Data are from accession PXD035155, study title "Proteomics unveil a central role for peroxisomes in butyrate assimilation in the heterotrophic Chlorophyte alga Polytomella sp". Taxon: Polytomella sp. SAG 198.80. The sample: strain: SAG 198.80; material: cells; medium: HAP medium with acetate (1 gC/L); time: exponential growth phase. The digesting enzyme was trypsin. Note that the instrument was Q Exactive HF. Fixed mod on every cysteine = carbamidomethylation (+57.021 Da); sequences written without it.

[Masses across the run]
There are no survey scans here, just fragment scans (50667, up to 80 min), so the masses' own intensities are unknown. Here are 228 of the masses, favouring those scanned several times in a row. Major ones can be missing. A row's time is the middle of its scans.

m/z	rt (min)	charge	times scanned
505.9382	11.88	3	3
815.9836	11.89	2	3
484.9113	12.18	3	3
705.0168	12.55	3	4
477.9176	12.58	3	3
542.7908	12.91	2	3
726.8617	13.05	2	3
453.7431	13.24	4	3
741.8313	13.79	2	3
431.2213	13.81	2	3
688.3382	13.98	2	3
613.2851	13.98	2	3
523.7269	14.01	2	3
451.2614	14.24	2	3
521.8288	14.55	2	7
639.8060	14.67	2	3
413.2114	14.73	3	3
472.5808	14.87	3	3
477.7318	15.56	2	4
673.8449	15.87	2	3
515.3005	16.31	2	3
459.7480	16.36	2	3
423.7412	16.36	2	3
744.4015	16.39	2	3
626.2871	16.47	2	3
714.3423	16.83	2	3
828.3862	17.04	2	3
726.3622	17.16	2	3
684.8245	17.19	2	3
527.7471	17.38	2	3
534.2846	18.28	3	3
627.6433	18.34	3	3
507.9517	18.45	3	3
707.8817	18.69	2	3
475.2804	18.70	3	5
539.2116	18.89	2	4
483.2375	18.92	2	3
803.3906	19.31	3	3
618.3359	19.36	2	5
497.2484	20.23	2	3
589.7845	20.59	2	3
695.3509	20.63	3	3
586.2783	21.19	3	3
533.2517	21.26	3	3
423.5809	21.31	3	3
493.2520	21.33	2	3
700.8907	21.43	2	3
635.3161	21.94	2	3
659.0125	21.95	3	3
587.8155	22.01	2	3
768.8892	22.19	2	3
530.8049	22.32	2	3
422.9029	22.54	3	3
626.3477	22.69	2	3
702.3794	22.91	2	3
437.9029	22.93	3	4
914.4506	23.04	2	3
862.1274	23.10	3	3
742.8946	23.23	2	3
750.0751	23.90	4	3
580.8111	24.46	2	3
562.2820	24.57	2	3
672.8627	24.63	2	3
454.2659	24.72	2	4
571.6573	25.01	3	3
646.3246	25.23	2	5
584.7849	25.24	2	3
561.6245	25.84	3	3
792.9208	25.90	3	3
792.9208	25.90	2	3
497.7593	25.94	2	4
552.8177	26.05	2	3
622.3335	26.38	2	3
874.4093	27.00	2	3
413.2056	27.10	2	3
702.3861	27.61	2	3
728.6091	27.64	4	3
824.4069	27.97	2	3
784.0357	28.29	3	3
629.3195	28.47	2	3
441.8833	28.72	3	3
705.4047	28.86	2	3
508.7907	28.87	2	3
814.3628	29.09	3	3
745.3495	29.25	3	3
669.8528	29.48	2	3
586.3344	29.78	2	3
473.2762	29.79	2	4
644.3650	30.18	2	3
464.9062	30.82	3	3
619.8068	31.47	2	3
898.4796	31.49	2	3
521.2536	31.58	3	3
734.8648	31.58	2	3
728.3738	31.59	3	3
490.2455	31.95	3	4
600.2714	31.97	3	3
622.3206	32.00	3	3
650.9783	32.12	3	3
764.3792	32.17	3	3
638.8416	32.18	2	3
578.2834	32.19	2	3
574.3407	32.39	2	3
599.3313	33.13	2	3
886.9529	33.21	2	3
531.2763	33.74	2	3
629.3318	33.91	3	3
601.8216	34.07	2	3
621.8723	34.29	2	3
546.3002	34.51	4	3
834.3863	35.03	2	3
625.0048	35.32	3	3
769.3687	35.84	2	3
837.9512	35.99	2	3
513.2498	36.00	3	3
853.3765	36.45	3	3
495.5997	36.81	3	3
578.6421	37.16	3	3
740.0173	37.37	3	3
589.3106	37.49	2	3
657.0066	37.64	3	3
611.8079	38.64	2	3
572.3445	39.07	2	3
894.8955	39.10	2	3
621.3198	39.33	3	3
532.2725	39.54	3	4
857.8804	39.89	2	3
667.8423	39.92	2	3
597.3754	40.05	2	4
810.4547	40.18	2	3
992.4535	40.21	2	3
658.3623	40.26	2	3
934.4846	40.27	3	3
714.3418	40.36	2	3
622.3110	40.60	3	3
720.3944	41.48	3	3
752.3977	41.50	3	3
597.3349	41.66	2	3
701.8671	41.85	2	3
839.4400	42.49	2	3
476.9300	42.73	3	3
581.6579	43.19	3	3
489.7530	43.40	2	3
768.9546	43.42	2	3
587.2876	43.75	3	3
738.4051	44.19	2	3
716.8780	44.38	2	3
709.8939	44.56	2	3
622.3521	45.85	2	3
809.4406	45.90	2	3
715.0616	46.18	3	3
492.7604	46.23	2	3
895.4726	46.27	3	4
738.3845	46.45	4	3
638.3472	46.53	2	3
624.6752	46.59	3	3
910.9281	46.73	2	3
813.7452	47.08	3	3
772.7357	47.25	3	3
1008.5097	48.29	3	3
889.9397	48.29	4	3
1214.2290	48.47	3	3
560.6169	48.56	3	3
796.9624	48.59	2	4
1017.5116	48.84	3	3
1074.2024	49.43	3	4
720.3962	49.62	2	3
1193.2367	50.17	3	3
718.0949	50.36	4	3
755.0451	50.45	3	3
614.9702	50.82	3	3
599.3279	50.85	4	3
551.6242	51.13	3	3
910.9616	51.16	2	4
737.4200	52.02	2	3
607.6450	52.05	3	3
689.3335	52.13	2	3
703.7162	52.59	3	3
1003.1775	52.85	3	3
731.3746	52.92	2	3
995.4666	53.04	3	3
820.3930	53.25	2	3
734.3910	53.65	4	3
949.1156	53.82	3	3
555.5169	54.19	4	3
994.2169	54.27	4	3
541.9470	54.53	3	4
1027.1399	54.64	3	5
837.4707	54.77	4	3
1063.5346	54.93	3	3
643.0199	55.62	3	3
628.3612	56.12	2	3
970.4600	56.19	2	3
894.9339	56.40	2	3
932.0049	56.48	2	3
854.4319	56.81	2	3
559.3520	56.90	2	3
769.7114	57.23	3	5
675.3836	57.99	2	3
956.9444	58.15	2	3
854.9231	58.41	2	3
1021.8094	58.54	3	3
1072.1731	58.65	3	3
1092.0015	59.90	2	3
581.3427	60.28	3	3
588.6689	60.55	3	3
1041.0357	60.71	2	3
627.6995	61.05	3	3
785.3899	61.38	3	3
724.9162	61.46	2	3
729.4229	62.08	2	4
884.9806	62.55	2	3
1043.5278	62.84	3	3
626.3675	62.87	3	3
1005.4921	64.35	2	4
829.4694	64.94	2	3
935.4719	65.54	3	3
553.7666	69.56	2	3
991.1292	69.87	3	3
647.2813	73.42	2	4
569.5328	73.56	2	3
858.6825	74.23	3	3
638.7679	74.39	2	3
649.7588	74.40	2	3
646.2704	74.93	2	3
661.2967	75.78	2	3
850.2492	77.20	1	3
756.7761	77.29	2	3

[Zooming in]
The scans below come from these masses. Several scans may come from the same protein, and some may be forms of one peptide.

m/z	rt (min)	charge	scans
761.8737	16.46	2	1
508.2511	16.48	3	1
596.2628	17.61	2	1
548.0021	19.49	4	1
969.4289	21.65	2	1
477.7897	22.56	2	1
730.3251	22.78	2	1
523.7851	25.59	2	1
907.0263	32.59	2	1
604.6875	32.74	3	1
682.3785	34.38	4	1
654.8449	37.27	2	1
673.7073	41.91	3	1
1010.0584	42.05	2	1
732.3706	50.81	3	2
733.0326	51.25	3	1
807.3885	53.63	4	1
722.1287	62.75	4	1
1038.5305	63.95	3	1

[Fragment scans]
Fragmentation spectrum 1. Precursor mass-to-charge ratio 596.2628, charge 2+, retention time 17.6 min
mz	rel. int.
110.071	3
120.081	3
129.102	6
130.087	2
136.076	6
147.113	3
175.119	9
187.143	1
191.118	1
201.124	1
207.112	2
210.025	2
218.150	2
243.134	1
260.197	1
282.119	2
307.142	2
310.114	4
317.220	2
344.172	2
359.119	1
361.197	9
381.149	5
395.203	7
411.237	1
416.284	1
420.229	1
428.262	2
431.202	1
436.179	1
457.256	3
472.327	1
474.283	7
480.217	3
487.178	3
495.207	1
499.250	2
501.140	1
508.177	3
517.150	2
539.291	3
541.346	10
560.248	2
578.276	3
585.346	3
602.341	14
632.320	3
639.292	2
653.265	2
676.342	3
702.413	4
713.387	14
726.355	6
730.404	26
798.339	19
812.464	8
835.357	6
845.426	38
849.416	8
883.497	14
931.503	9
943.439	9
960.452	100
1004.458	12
Best candidate: ACDDQQLWR
Match probability: 0.99
Marked peaks: 175.119 = y1, 344.172 = y2-NH3, 359.119 = int(DDQ), 361.197 = y2, 457.256 = y3-NH3, 474.283 = y3, 487.178 = int(DDQQ), 602.341 = y4, 730.404 = y5, 845.426 = y6, 960.452 = y7

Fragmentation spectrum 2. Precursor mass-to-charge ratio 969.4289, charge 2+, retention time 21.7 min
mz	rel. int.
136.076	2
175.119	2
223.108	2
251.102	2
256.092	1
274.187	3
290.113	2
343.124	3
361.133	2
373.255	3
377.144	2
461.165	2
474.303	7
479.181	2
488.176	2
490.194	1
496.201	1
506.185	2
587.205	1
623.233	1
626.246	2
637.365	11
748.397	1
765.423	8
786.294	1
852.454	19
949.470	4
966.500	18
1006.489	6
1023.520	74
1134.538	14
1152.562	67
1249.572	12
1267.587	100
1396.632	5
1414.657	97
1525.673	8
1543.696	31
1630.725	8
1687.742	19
Best candidate: YSGSEFDEGNSQYTVVR
Match probability: 0.99
Marked peaks: 136.076 = immonium Y, 175.119 = y1, 223.108 = a2, 251.102 = b2, 274.187 = y2, 290.113 = b3-H2O, 361.133 = int(SGSE), 373.255 = y3, 377.144 = b4-H2O, 474.303 = y4, 506.185 = b5-H2O, 637.365 = y5, 748.397 = y6-NH3, 765.423 = y6, 786.294 = b7, 852.454 = y7, 949.470 = y8-NH3, 966.500 = y8, 1006.489 = y9-NH3, 1023.520 = y9, 1152.562 = y10, 1249.572 = y11-H2O, 1267.587 = y11, 1414.657 = y12, 1543.696 = y13, 1630.725 = y14, 1687.742 = y15

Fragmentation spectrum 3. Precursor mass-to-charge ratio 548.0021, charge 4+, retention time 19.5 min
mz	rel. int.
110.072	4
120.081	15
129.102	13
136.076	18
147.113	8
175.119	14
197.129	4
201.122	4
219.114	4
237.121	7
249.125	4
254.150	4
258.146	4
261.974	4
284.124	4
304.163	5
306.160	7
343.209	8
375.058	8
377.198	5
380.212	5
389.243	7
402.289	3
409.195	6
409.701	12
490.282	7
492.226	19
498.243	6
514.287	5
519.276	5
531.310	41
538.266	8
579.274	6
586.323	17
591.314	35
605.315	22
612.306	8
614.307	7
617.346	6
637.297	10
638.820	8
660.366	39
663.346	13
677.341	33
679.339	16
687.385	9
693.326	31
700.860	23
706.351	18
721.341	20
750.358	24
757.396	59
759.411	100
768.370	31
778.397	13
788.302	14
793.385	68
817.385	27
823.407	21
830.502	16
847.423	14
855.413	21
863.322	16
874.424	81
Best candidate: GGEDDKDAKEFAASYSEIEK
Match probability: 0.90
Marked peaks: 120.081 = immonium F, 129.102 = y1-H2O, 136.076 = immonium Y, 147.113 = y1, 258.146 = y2-H2O, 389.243 = y3, 605.315 = y5, 637.297 = y11++, 750.358 = y6-H2O, 768.370 = y6, 788.302 = b8, 855.413 = y7

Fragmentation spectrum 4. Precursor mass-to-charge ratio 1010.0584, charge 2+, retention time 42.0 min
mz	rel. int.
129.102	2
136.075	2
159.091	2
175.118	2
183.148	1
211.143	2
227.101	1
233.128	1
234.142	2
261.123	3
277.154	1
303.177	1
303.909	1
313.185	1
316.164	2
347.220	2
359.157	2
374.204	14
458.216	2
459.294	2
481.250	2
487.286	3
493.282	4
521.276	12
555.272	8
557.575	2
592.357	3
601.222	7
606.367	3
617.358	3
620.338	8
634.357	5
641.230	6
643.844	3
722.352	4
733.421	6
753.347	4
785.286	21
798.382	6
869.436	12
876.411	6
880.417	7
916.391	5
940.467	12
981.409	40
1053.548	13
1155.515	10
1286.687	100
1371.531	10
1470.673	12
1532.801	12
Best candidate: IPYIFVPSKEDLGAAALSK
Match probability: 0.90
Marked peaks: 129.102 = y1-H2O, 136.075 = immonium Y, 183.148 = a2, 211.143 = b2, 234.142 = y2, 313.185 = int(PSK), 347.220 = y3, 374.204 = b3, 459.294 = a4, 487.286 = b4, 617.358 = y7, 620.338 = int(PYIFV), 634.357 = b5, 643.844 = y13++, 733.421 = b6, 1286.687 = y13, 1532.801 = y15

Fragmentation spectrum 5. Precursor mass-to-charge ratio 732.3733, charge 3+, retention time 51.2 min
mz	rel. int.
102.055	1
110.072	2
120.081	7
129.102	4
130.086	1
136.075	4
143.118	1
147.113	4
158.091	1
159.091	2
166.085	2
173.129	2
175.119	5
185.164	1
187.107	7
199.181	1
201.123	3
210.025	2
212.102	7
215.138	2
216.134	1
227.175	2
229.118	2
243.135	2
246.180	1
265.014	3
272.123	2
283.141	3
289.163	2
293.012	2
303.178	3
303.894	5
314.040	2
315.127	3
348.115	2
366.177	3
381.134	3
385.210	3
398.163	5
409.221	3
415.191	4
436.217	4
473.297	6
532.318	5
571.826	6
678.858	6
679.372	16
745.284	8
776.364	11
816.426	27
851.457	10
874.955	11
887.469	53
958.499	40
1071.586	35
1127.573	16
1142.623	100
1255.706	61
Best candidate: DVPNADQAEIALAAHYIIDR
Match probability: 0.90
Marked peaks: 102.055 = immonium E, 110.072 = immonium H, 136.075 = immonium Y, 158.091 = y1-NH3, 175.119 = y1, 187.107 = a2, 199.181 = int(II-CO), 201.123 = int(ID-CO), 212.102 = int(PN), 227.175 = int(II), 229.118 = int(ID), 315.127 = int(ADQ), 385.210 = y3-H2O, 398.163 = int(PNAD), 679.372 = y5, 816.426 = y6, 887.469 = y7, 958.499 = y8, 1071.586 = y9, 1142.623 = y10, 1255.706 = y11

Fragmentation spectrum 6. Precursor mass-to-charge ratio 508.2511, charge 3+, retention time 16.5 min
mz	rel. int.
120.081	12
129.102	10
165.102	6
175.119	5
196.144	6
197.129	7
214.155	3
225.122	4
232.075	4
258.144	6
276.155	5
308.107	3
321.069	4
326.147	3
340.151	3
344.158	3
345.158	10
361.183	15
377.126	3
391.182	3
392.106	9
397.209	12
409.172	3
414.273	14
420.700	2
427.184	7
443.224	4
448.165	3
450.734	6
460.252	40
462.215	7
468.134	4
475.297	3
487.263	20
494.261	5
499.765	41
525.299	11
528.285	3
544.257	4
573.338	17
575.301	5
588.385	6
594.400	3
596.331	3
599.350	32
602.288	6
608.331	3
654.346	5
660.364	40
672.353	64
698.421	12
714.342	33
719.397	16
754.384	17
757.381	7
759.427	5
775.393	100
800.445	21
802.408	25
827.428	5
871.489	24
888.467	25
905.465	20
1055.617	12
Best candidate: FCCAIAKPLADEK
Match probability: 0.99
Marked peaks: 120.081 = immonium F, 129.102 = y1-H2O, 258.144 = y2-H2O, 276.155 = y2, 308.107 = b2, 345.158 = int(CAI), 391.182 = y3, 392.106 = int(CCA), 397.209 = int(PLAD), 462.215 = y4, 468.134 = b3, 575.301 = y5, 608.331 = y11++, 654.346 = y6-H2O, 672.353 = y6, 800.445 = y7, 871.489 = y8, 1055.617 = y10
Probably co-isolated: QLDSIVGER, charge 2, m/z 508.77; its peaks: 175.119 = y1, 361.183 = y3, 460.252 = y4, 573.338 = y5, 660.364 = y6, 775.393 = y7

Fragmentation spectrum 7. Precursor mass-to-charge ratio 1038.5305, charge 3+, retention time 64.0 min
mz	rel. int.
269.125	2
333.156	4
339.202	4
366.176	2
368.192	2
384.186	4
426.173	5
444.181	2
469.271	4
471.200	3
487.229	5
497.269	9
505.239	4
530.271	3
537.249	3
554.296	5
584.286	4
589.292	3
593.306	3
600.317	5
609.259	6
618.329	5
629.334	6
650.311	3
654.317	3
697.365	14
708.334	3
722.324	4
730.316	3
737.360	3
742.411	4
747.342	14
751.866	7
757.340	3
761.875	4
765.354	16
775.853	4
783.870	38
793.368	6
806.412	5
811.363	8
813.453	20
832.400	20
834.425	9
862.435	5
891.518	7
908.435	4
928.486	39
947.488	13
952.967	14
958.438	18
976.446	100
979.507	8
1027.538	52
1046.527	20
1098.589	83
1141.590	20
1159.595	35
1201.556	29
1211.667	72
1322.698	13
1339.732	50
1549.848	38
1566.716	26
Best candidate: NAFATLM(ox)PLALPATNILSGPGAPGGGVGGGSGGAF
Match probability: 0.90
Marked peaks: 269.125 = int(PGGG), 333.156 = b3, 368.192 = int(PGGGV), 384.186 = int(PATN), 487.229 = b5-H2O, 497.269 = int(PATNI), 505.239 = b5, 600.317 = b6-H2O, 609.259 = y8, 618.329 = b6, 708.334 = y9, 737.360 = a7, 747.342 = b7-H2O, 765.354 = b7, 958.438 = y13-H2O, 976.446 = y13, 1046.527 = b10, 1141.590 = b11-H2O, 1159.595 = b11, 1201.556 = y16

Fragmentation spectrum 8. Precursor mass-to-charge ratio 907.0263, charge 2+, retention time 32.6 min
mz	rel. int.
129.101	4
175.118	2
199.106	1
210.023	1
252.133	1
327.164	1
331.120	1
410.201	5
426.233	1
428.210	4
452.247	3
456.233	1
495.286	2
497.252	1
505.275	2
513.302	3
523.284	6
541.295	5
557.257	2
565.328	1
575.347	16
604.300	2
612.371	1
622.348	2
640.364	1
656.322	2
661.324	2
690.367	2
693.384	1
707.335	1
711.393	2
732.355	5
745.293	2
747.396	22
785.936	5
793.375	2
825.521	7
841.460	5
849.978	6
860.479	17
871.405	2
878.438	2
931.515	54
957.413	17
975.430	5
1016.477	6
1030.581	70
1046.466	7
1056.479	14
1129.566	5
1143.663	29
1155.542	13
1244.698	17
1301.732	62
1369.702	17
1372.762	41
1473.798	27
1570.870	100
Best candidate: IKPTAGTIVAIGDISTVR with an M+1 precursor
Match probability: 0.99
Marked peaks: 175.118 = y1, 199.106 = int(PT), 327.164 = int(PTAG), 428.210 = int(PTAGT), 541.295 = int(PTAGTI), 575.347 = y5, 690.367 = y6, 747.396 = y7, 785.936 = y16++, 841.460 = y17-NH3++, 849.978 = y17++, 860.479 = y8, 931.515 = y9, 1030.581 = y10, 1143.663 = y11, 1244.698 = y12, 1301.732 = y13, 1372.762 = y14, 1473.798 = y15, 1570.870 = y16

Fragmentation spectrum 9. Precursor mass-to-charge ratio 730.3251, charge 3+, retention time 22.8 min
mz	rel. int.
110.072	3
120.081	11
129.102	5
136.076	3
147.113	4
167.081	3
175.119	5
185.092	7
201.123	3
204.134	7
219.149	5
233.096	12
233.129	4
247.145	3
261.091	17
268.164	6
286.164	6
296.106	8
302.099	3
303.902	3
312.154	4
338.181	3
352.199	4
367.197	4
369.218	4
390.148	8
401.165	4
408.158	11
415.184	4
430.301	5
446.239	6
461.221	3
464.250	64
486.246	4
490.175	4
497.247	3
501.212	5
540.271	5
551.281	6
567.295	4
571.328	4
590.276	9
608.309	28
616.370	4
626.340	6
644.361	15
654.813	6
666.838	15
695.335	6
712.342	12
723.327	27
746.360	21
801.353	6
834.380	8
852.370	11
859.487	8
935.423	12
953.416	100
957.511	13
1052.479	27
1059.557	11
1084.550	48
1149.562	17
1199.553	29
Best candidate: unknown

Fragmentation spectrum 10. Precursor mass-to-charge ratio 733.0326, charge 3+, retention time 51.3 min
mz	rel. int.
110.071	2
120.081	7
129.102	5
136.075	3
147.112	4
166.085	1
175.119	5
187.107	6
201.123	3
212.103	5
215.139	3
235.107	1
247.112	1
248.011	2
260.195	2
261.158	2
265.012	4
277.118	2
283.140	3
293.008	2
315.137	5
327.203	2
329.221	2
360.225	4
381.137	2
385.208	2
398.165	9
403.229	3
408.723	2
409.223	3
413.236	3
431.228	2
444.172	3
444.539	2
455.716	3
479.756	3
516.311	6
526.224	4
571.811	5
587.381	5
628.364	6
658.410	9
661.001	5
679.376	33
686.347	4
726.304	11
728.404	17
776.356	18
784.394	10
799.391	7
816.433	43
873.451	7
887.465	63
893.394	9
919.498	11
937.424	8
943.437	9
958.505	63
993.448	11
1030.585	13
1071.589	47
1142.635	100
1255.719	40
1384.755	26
Best candidate: DVPN(deam)ADQAEIALAAHYIIDR with an M+1 precursor
Match probability: 0.65
Also possible: DVPNADQAEIALAAHYIIDR with an M+2 precursor [0.15]; DVPNADQ(deam)AEIALAAHYIIDR with an M+1 precursor [0.10]
Either deamidation, or the instrument picked a heavier isotope.
Marked peaks under the best match: 110.071 = immonium H, 136.075 = immonium Y, 175.119 = y1, 187.107 = a2, 327.203 = int(ALAA), 385.208 = int(AEIA), 403.229 = y3, 408.723 = y6++, 409.223 = y6++ iso1, 444.172 = int(DQAE), 479.756 = y8++, 516.311 = y4, 571.811 = y10++, 628.364 = y11++, 679.376 = y5, 728.404 = y13++, 816.433 = y6, 887.465 = y7, 958.505 = y8, 1071.589 = y9, 1142.635 = y10, 1255.719 = y11, 1384.755 = y12

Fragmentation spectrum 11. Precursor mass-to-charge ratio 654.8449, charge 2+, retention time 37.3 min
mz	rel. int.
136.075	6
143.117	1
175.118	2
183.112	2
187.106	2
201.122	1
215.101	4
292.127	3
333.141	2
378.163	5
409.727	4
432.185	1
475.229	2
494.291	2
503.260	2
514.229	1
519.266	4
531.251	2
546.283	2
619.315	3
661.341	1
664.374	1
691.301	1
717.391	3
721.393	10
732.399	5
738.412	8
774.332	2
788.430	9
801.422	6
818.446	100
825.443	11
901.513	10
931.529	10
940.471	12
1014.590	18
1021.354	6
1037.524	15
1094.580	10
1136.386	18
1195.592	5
Best candidate: DVYLPGYNVIR
Match probability: 0.99
Marked peaks: 136.075 = immonium Y, 175.118 = y1, 187.106 = a2, 215.101 = b2, 378.163 = b3, 409.727 = y7++, 432.185 = int(PGYN), 531.251 = int(PGYNV), 664.374 = y5, 721.393 = y6, 801.422 = y7-NH3, 818.446 = y7, 931.529 = y8

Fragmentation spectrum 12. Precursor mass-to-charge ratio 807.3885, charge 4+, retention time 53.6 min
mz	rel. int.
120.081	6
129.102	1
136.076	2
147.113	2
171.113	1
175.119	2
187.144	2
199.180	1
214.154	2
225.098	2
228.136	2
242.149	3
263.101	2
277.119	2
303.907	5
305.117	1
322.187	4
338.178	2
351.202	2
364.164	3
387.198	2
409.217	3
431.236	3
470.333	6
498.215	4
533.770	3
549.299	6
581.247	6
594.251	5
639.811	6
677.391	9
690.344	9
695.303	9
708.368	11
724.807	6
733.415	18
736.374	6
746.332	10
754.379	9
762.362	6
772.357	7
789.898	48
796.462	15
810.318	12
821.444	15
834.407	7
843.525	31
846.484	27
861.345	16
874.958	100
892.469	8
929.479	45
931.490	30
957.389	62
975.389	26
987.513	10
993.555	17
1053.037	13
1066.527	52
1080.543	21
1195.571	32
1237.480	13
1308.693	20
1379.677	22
Best candidate: HSICTFDNFDQLGLAQALEHHDLLEFR
Match probability: 0.99
Marked peaks: 120.081 = immonium F, 171.113 = int(LG), 175.119 = y1, 214.154 = int(QL-CO), 225.098 = b2, 242.149 = int(QL), 263.101 = int(FD), 322.187 = y2, 338.178 = b3, 498.215 = b4, 533.770 = y8++, 581.247 = b5-H2O, 677.391 = y5, 690.344 = y11++, 746.332 = b6, 754.379 = y12++, 789.898 = y13++, 861.345 = b7, 874.958 = y15++, 929.479 = y7, 931.490 = y16++, 957.389 = b8-H2O, 975.389 = b8, 1053.037 = y18++, 1066.527 = y8, 1195.571 = y9, 1237.480 = b10, 1379.677 = b24-H2O++

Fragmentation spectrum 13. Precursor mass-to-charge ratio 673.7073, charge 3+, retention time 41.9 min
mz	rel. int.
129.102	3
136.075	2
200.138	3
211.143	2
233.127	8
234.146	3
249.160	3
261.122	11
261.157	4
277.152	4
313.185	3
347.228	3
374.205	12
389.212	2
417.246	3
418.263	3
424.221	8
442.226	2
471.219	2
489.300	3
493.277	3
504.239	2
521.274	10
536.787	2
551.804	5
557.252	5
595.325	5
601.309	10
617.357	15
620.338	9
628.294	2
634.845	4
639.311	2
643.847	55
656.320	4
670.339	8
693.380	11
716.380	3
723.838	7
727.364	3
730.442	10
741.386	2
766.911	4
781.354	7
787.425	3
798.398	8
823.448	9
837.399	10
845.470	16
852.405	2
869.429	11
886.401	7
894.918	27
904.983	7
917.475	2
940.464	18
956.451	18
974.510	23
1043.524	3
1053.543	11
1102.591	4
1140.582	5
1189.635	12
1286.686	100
The same neutral mass as scan 4, in a different charge state and at about the same time. The peaks in common include that scan's b2, b3, y2, y3, y7, y13 and y13++.
Best candidate: IPYIFVPSKEDLGAAALSK
Match probability: 0.99
Marked peaks: 129.102 = y1-H2O, 136.075 = immonium Y, 211.143 = b2, 233.127 = int(PY-CO), 234.146 = y2, 249.160 = int(YI-CO), 261.122 = int(PY), 261.157 = int(IF), 277.152 = int(YI), 313.185 = int(PSK), 347.228 = y3, 374.205 = b3, 418.263 = y4, 424.221 = int(YIF), 442.226 = int(PSKE), 489.300 = y5, 521.274 = int(PYIF), 551.804 = y11++, 557.252 = int(PSKED), 595.325 = y12++, 617.357 = y7, 620.338 = int(PYIFV), 634.845 = y13-H2O++, 643.847 = y13++, 670.339 = int(PSKEDL), 693.380 = y14++, 730.442 = y8, 766.911 = y15++, 823.448 = y16++, 845.470 = y9, 904.983 = y17++, 974.510 = y10, 1189.635 = y12, 1286.686 = y13

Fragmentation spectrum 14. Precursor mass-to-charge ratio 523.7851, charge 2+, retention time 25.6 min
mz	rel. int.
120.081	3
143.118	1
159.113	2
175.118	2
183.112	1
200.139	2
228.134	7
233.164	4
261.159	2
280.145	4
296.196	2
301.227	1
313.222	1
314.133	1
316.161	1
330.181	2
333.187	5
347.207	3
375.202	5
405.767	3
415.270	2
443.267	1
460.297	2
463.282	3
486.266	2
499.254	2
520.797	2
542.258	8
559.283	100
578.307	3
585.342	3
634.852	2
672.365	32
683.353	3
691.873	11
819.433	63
Best candidate: GGIFLPESAR
Match probability: 0.99
Marked peaks: 120.081 = immonium F, 175.118 = y1, 200.139 = a3, 228.134 = b3, 233.164 = int(IF-CO), 261.159 = int(IF), 280.145 = y5++, 314.133 = int(PES), 316.161 = y3-NH3, 333.187 = y3, 347.207 = a4, 375.202 = b4, 486.266 = y9-H2O++, 542.258 = y5-NH3, 559.283 = y5, 585.342 = b6, 672.365 = y6, 819.433 = y7

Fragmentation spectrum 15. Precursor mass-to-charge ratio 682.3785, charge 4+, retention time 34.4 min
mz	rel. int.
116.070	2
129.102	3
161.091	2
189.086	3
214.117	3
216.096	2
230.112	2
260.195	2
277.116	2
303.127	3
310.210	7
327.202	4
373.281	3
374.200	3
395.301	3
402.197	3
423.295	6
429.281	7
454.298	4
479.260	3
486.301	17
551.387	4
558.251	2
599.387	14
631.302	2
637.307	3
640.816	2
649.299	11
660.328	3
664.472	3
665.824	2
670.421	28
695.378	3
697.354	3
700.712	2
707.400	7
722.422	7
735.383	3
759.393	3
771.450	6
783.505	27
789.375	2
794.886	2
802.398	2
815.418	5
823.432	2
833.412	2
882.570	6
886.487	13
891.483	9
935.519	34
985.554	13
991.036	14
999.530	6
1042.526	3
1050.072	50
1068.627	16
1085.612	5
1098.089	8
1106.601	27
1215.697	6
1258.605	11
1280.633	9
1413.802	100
Best candidate: STGGVILTQAQEKPTFGEVIALGPGKK
Match probability: 0.99
Marked peaks: 129.102 = y1-H2O, 161.091 = a2, 189.086 = b2, 214.117 = int(GGV), 216.096 = int(TGG), 230.112 = int(TQ), 303.127 = b4, 327.202 = y7-NH3++, 374.200 = a5, 402.197 = b5, 429.281 = y4, 486.301 = y5, 599.387 = y6, 631.302 = int(PTFGEV), 670.421 = y7, 707.400 = y14++, 771.450 = y15++, 783.505 = y8, 882.570 = y9, 891.483 = y17-NH3++, 935.519 = y18++, 991.036 = y19-NH3++, 1050.072 = y20++, 1068.627 = y11, 1098.089 = y21-NH3++, 1106.601 = y21++, 1215.697 = y12, 1413.802 = y14

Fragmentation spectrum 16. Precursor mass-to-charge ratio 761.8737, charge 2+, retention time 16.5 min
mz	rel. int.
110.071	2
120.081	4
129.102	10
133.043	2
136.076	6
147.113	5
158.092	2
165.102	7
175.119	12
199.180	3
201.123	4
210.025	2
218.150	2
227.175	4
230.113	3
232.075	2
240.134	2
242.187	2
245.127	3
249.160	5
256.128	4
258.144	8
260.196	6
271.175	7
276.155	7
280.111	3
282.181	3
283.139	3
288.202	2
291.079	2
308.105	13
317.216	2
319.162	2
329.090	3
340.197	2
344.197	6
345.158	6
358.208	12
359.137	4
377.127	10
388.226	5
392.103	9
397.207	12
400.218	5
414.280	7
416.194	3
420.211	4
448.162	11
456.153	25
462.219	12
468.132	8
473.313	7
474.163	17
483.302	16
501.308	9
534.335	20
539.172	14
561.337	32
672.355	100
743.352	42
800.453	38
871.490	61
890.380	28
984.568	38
Same neutral mass as scan 6, in a different charge state and at about the same time. The peaks in common include that scan's b2, b3, y2, y4, y6, y7 and y8.
Best candidate: FCCAIAKPLADEK
Match probability: 0.99
Marked peaks: 120.081 = immonium F, 129.102 = y1-H2O, 133.043 = immonium C(cam), 147.113 = y1, 232.075 = int(CA), 258.144 = y2-H2O, 276.155 = y2, 280.111 = a2, 282.181 = int(PLA), 308.105 = b2, 345.158 = int(CAI), 392.103 = int(CCA), 397.207 = int(PLAD), 416.194 = int(CAIA), 462.219 = y4, 468.132 = b3, 539.172 = b4, 672.355 = y6, 800.453 = y7, 871.490 = y8, 984.568 = y9

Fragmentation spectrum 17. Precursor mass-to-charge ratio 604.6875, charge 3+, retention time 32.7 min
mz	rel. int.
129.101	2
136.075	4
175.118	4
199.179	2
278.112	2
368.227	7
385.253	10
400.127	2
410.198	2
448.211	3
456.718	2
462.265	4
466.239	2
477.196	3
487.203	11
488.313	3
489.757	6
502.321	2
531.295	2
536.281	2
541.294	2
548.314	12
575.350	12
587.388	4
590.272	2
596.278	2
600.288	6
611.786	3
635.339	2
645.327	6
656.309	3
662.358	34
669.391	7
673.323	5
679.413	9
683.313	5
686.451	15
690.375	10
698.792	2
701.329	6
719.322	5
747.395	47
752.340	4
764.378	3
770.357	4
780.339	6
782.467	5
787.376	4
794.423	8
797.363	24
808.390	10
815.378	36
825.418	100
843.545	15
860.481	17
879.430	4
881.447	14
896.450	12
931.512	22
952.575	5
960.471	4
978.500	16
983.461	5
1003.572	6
Best candidate: IKPTAGTIVAIGDISTVR
Match probability: 0.99
Marked peaks: 175.118 = y1, 462.265 = y4, 541.294 = int(PTAGTI), 575.350 = y5, 669.391 = b7, 690.375 = y6, 747.395 = y7, 782.467 = b8, 860.481 = y8, 931.512 = y9, 952.575 = b10

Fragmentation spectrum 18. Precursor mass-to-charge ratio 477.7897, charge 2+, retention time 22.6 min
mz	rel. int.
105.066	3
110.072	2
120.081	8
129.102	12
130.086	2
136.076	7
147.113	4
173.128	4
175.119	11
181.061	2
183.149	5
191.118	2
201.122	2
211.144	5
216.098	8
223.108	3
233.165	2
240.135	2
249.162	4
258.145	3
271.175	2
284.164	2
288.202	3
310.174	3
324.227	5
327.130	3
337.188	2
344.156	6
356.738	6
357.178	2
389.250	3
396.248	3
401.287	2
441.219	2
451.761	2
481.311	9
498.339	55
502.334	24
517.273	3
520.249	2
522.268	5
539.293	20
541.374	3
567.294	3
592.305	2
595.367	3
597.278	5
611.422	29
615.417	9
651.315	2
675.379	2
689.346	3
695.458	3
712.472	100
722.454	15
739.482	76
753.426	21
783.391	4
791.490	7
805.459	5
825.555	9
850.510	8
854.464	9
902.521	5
Best candidate: SQQLPLIR
Match probability: 0.99
Marked peaks: 175.119 = y1, 216.098 = b2, 271.175 = y2-NH3, 288.202 = y2, 324.227 = int(LPL), 327.130 = b3-NH3, 344.156 = b3, 401.287 = y3, 481.311 = y4-NH3, 498.339 = y4, 611.422 = y5, 722.454 = y6-NH3, 739.482 = y6, 850.510 = y7-NH3

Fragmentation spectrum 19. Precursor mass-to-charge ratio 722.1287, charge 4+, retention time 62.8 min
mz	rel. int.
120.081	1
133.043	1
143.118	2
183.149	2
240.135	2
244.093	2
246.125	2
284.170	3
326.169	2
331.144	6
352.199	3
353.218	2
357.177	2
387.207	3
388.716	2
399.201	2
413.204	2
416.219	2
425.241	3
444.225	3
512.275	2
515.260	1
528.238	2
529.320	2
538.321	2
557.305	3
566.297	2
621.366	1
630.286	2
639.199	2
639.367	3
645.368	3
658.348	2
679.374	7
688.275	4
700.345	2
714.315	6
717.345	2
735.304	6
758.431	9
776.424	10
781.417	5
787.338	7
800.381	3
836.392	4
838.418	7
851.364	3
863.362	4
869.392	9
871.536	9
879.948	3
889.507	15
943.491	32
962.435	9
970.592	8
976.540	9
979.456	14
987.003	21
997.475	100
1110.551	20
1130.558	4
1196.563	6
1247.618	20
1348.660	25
Best candidate: GICLLAGDISPIDVLTHIPIVCEDHK
Match probability: 0.99
Marked peaks: 133.043 = immonium C(cam), 143.118 = a2, 244.093 = int(AGD), 284.170 = y2, 326.169 = int(PID), 331.144 = b3, 357.177 = int(LAGD), 387.207 = int(ICL), 399.201 = y3, 413.204 = int(DISP), 444.225 = b4, 528.238 = y4, 538.321 = int(PIDVL), 557.305 = b5, 639.367 = int(PIDVLT), 658.348 = y17+++, 688.275 = y5, 787.338 = y6, 800.381 = b8, 838.418 = y14++, 943.491 = y16++, 979.456 = y8-H2O, 987.003 = y17++, 997.475 = y8, 1110.551 = y9, 1247.618 = y10, 1348.660 = y11

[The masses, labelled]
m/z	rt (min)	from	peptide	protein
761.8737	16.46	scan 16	FCCAIAKPLADEK	H/ACA ribonucleoprotein complex subunit 2 (A0A7S0VCD9)
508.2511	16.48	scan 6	FCCAIAKPLADEK	H/ACA ribonucleoprotein complex subunit 2 (A0A7S0VCD9)
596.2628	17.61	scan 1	ACDDQQLWR	Clathrin heavy chain (A0A7S0V4E8)
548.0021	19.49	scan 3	GGEDDKDAKEFAASYSEIEK	H/ACA ribonucleoprotein complex subunit 2 (A0A7S0VCD9)
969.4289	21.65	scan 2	YSGSEFDEGNSQYTVVR	20 kDa chaperonin, chloroplastic (A0A7S0VBJ0)
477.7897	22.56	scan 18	SQQLPLIR	Clathrin heavy chain (A0A7S0V4E8)
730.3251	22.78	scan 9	unknown	-
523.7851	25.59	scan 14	GGIFLPESAR	20 kDa chaperonin, chloroplastic (A0A7S0VBJ0)
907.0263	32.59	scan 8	IKPTAGTIVAIGDISTVR with an M+1 precursor	20 kDa chaperonin, chloroplastic (A0A7S0VBJ0)
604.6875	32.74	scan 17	IKPTAGTIVAIGDISTVR	20 kDa chaperonin, chloroplastic (A0A7S0VBJ0)
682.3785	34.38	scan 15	STGGVILTQAQEKPTFGEVIALGPGKK	20 kDa chaperonin, chloroplastic (A0A7S0VBJ0)
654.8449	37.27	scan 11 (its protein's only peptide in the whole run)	DVYLPGYNVIR	Uncharacterized protein (A0A7S0UQW3) (rests on one peptide)
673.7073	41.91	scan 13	IPYIFVPSKEDLGAAALSK	H/ACA ribonucleoprotein complex subunit 2 (A0A7S0VCD9)
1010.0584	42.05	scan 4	IPYIFVPSKEDLGAAALSK	H/ACA ribonucleoprotein complex subunit 2 (A0A7S0VCD9)
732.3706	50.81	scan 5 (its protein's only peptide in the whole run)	DVPNADQAEIALAAHYIIDR	Polycystin cation channel PKD1/PKD2 domain-containing protein (A0A7S0YB92) (rests on one peptide)
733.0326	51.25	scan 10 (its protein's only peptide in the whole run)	DVPN(deam)ADQAEIALAAHYIIDR with an M+1 precursor (uncertain)	Polycystin cation channel PKD1/PKD2 domain-containing protein (A0A7S0YB92) (rests on one peptide)
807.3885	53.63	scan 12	HSICTFDNFDQLGLAQALEHHDLLEFR	Clathrin heavy chain (A0A7S0V4E8)
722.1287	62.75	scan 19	GICLLAGDISPIDVLTHIPIVCEDHK	H/ACA ribonucleoprotein complex subunit 2 (A0A7S0VCD9)
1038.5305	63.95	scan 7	NAFATLM(ox)PLALPATNILSGPGAPGGGVGGGSGGAF	Clathrin heavy chain (A0A7S0V4E8)

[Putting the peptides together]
- Scans 1, 7, 12 and 18: 4 peptides of Clathrin heavy chain (PPAR00522_LOCUS12783, A0A7S0V4E8, Polytomella parva). These scans cover residues 1357-1365, 1448-1455, 1488-1514 and 1645-1679 of its 1679 residues.
- Scans 2, 8, 14, 15 and 17: 4 peptides of 20 kDa chaperonin, chloroplastic (PPAR00522_LOCUS14224, A0A7S0VBJ0, Polytomella parva). These scans cover residues 56-83, 143-169 and 192-208 of its 217 residues.
- Scans 3, 4, 6, 13, 16 and 19: 4 peptides of H/ACA ribonucleoprotein complex subunit 2 (PPAR00522_LOCUS16426, A0A7S0VCD9, Polytomella parva). These scans cover residues 15-27, 62-106 and 122-141 of its 150 residues.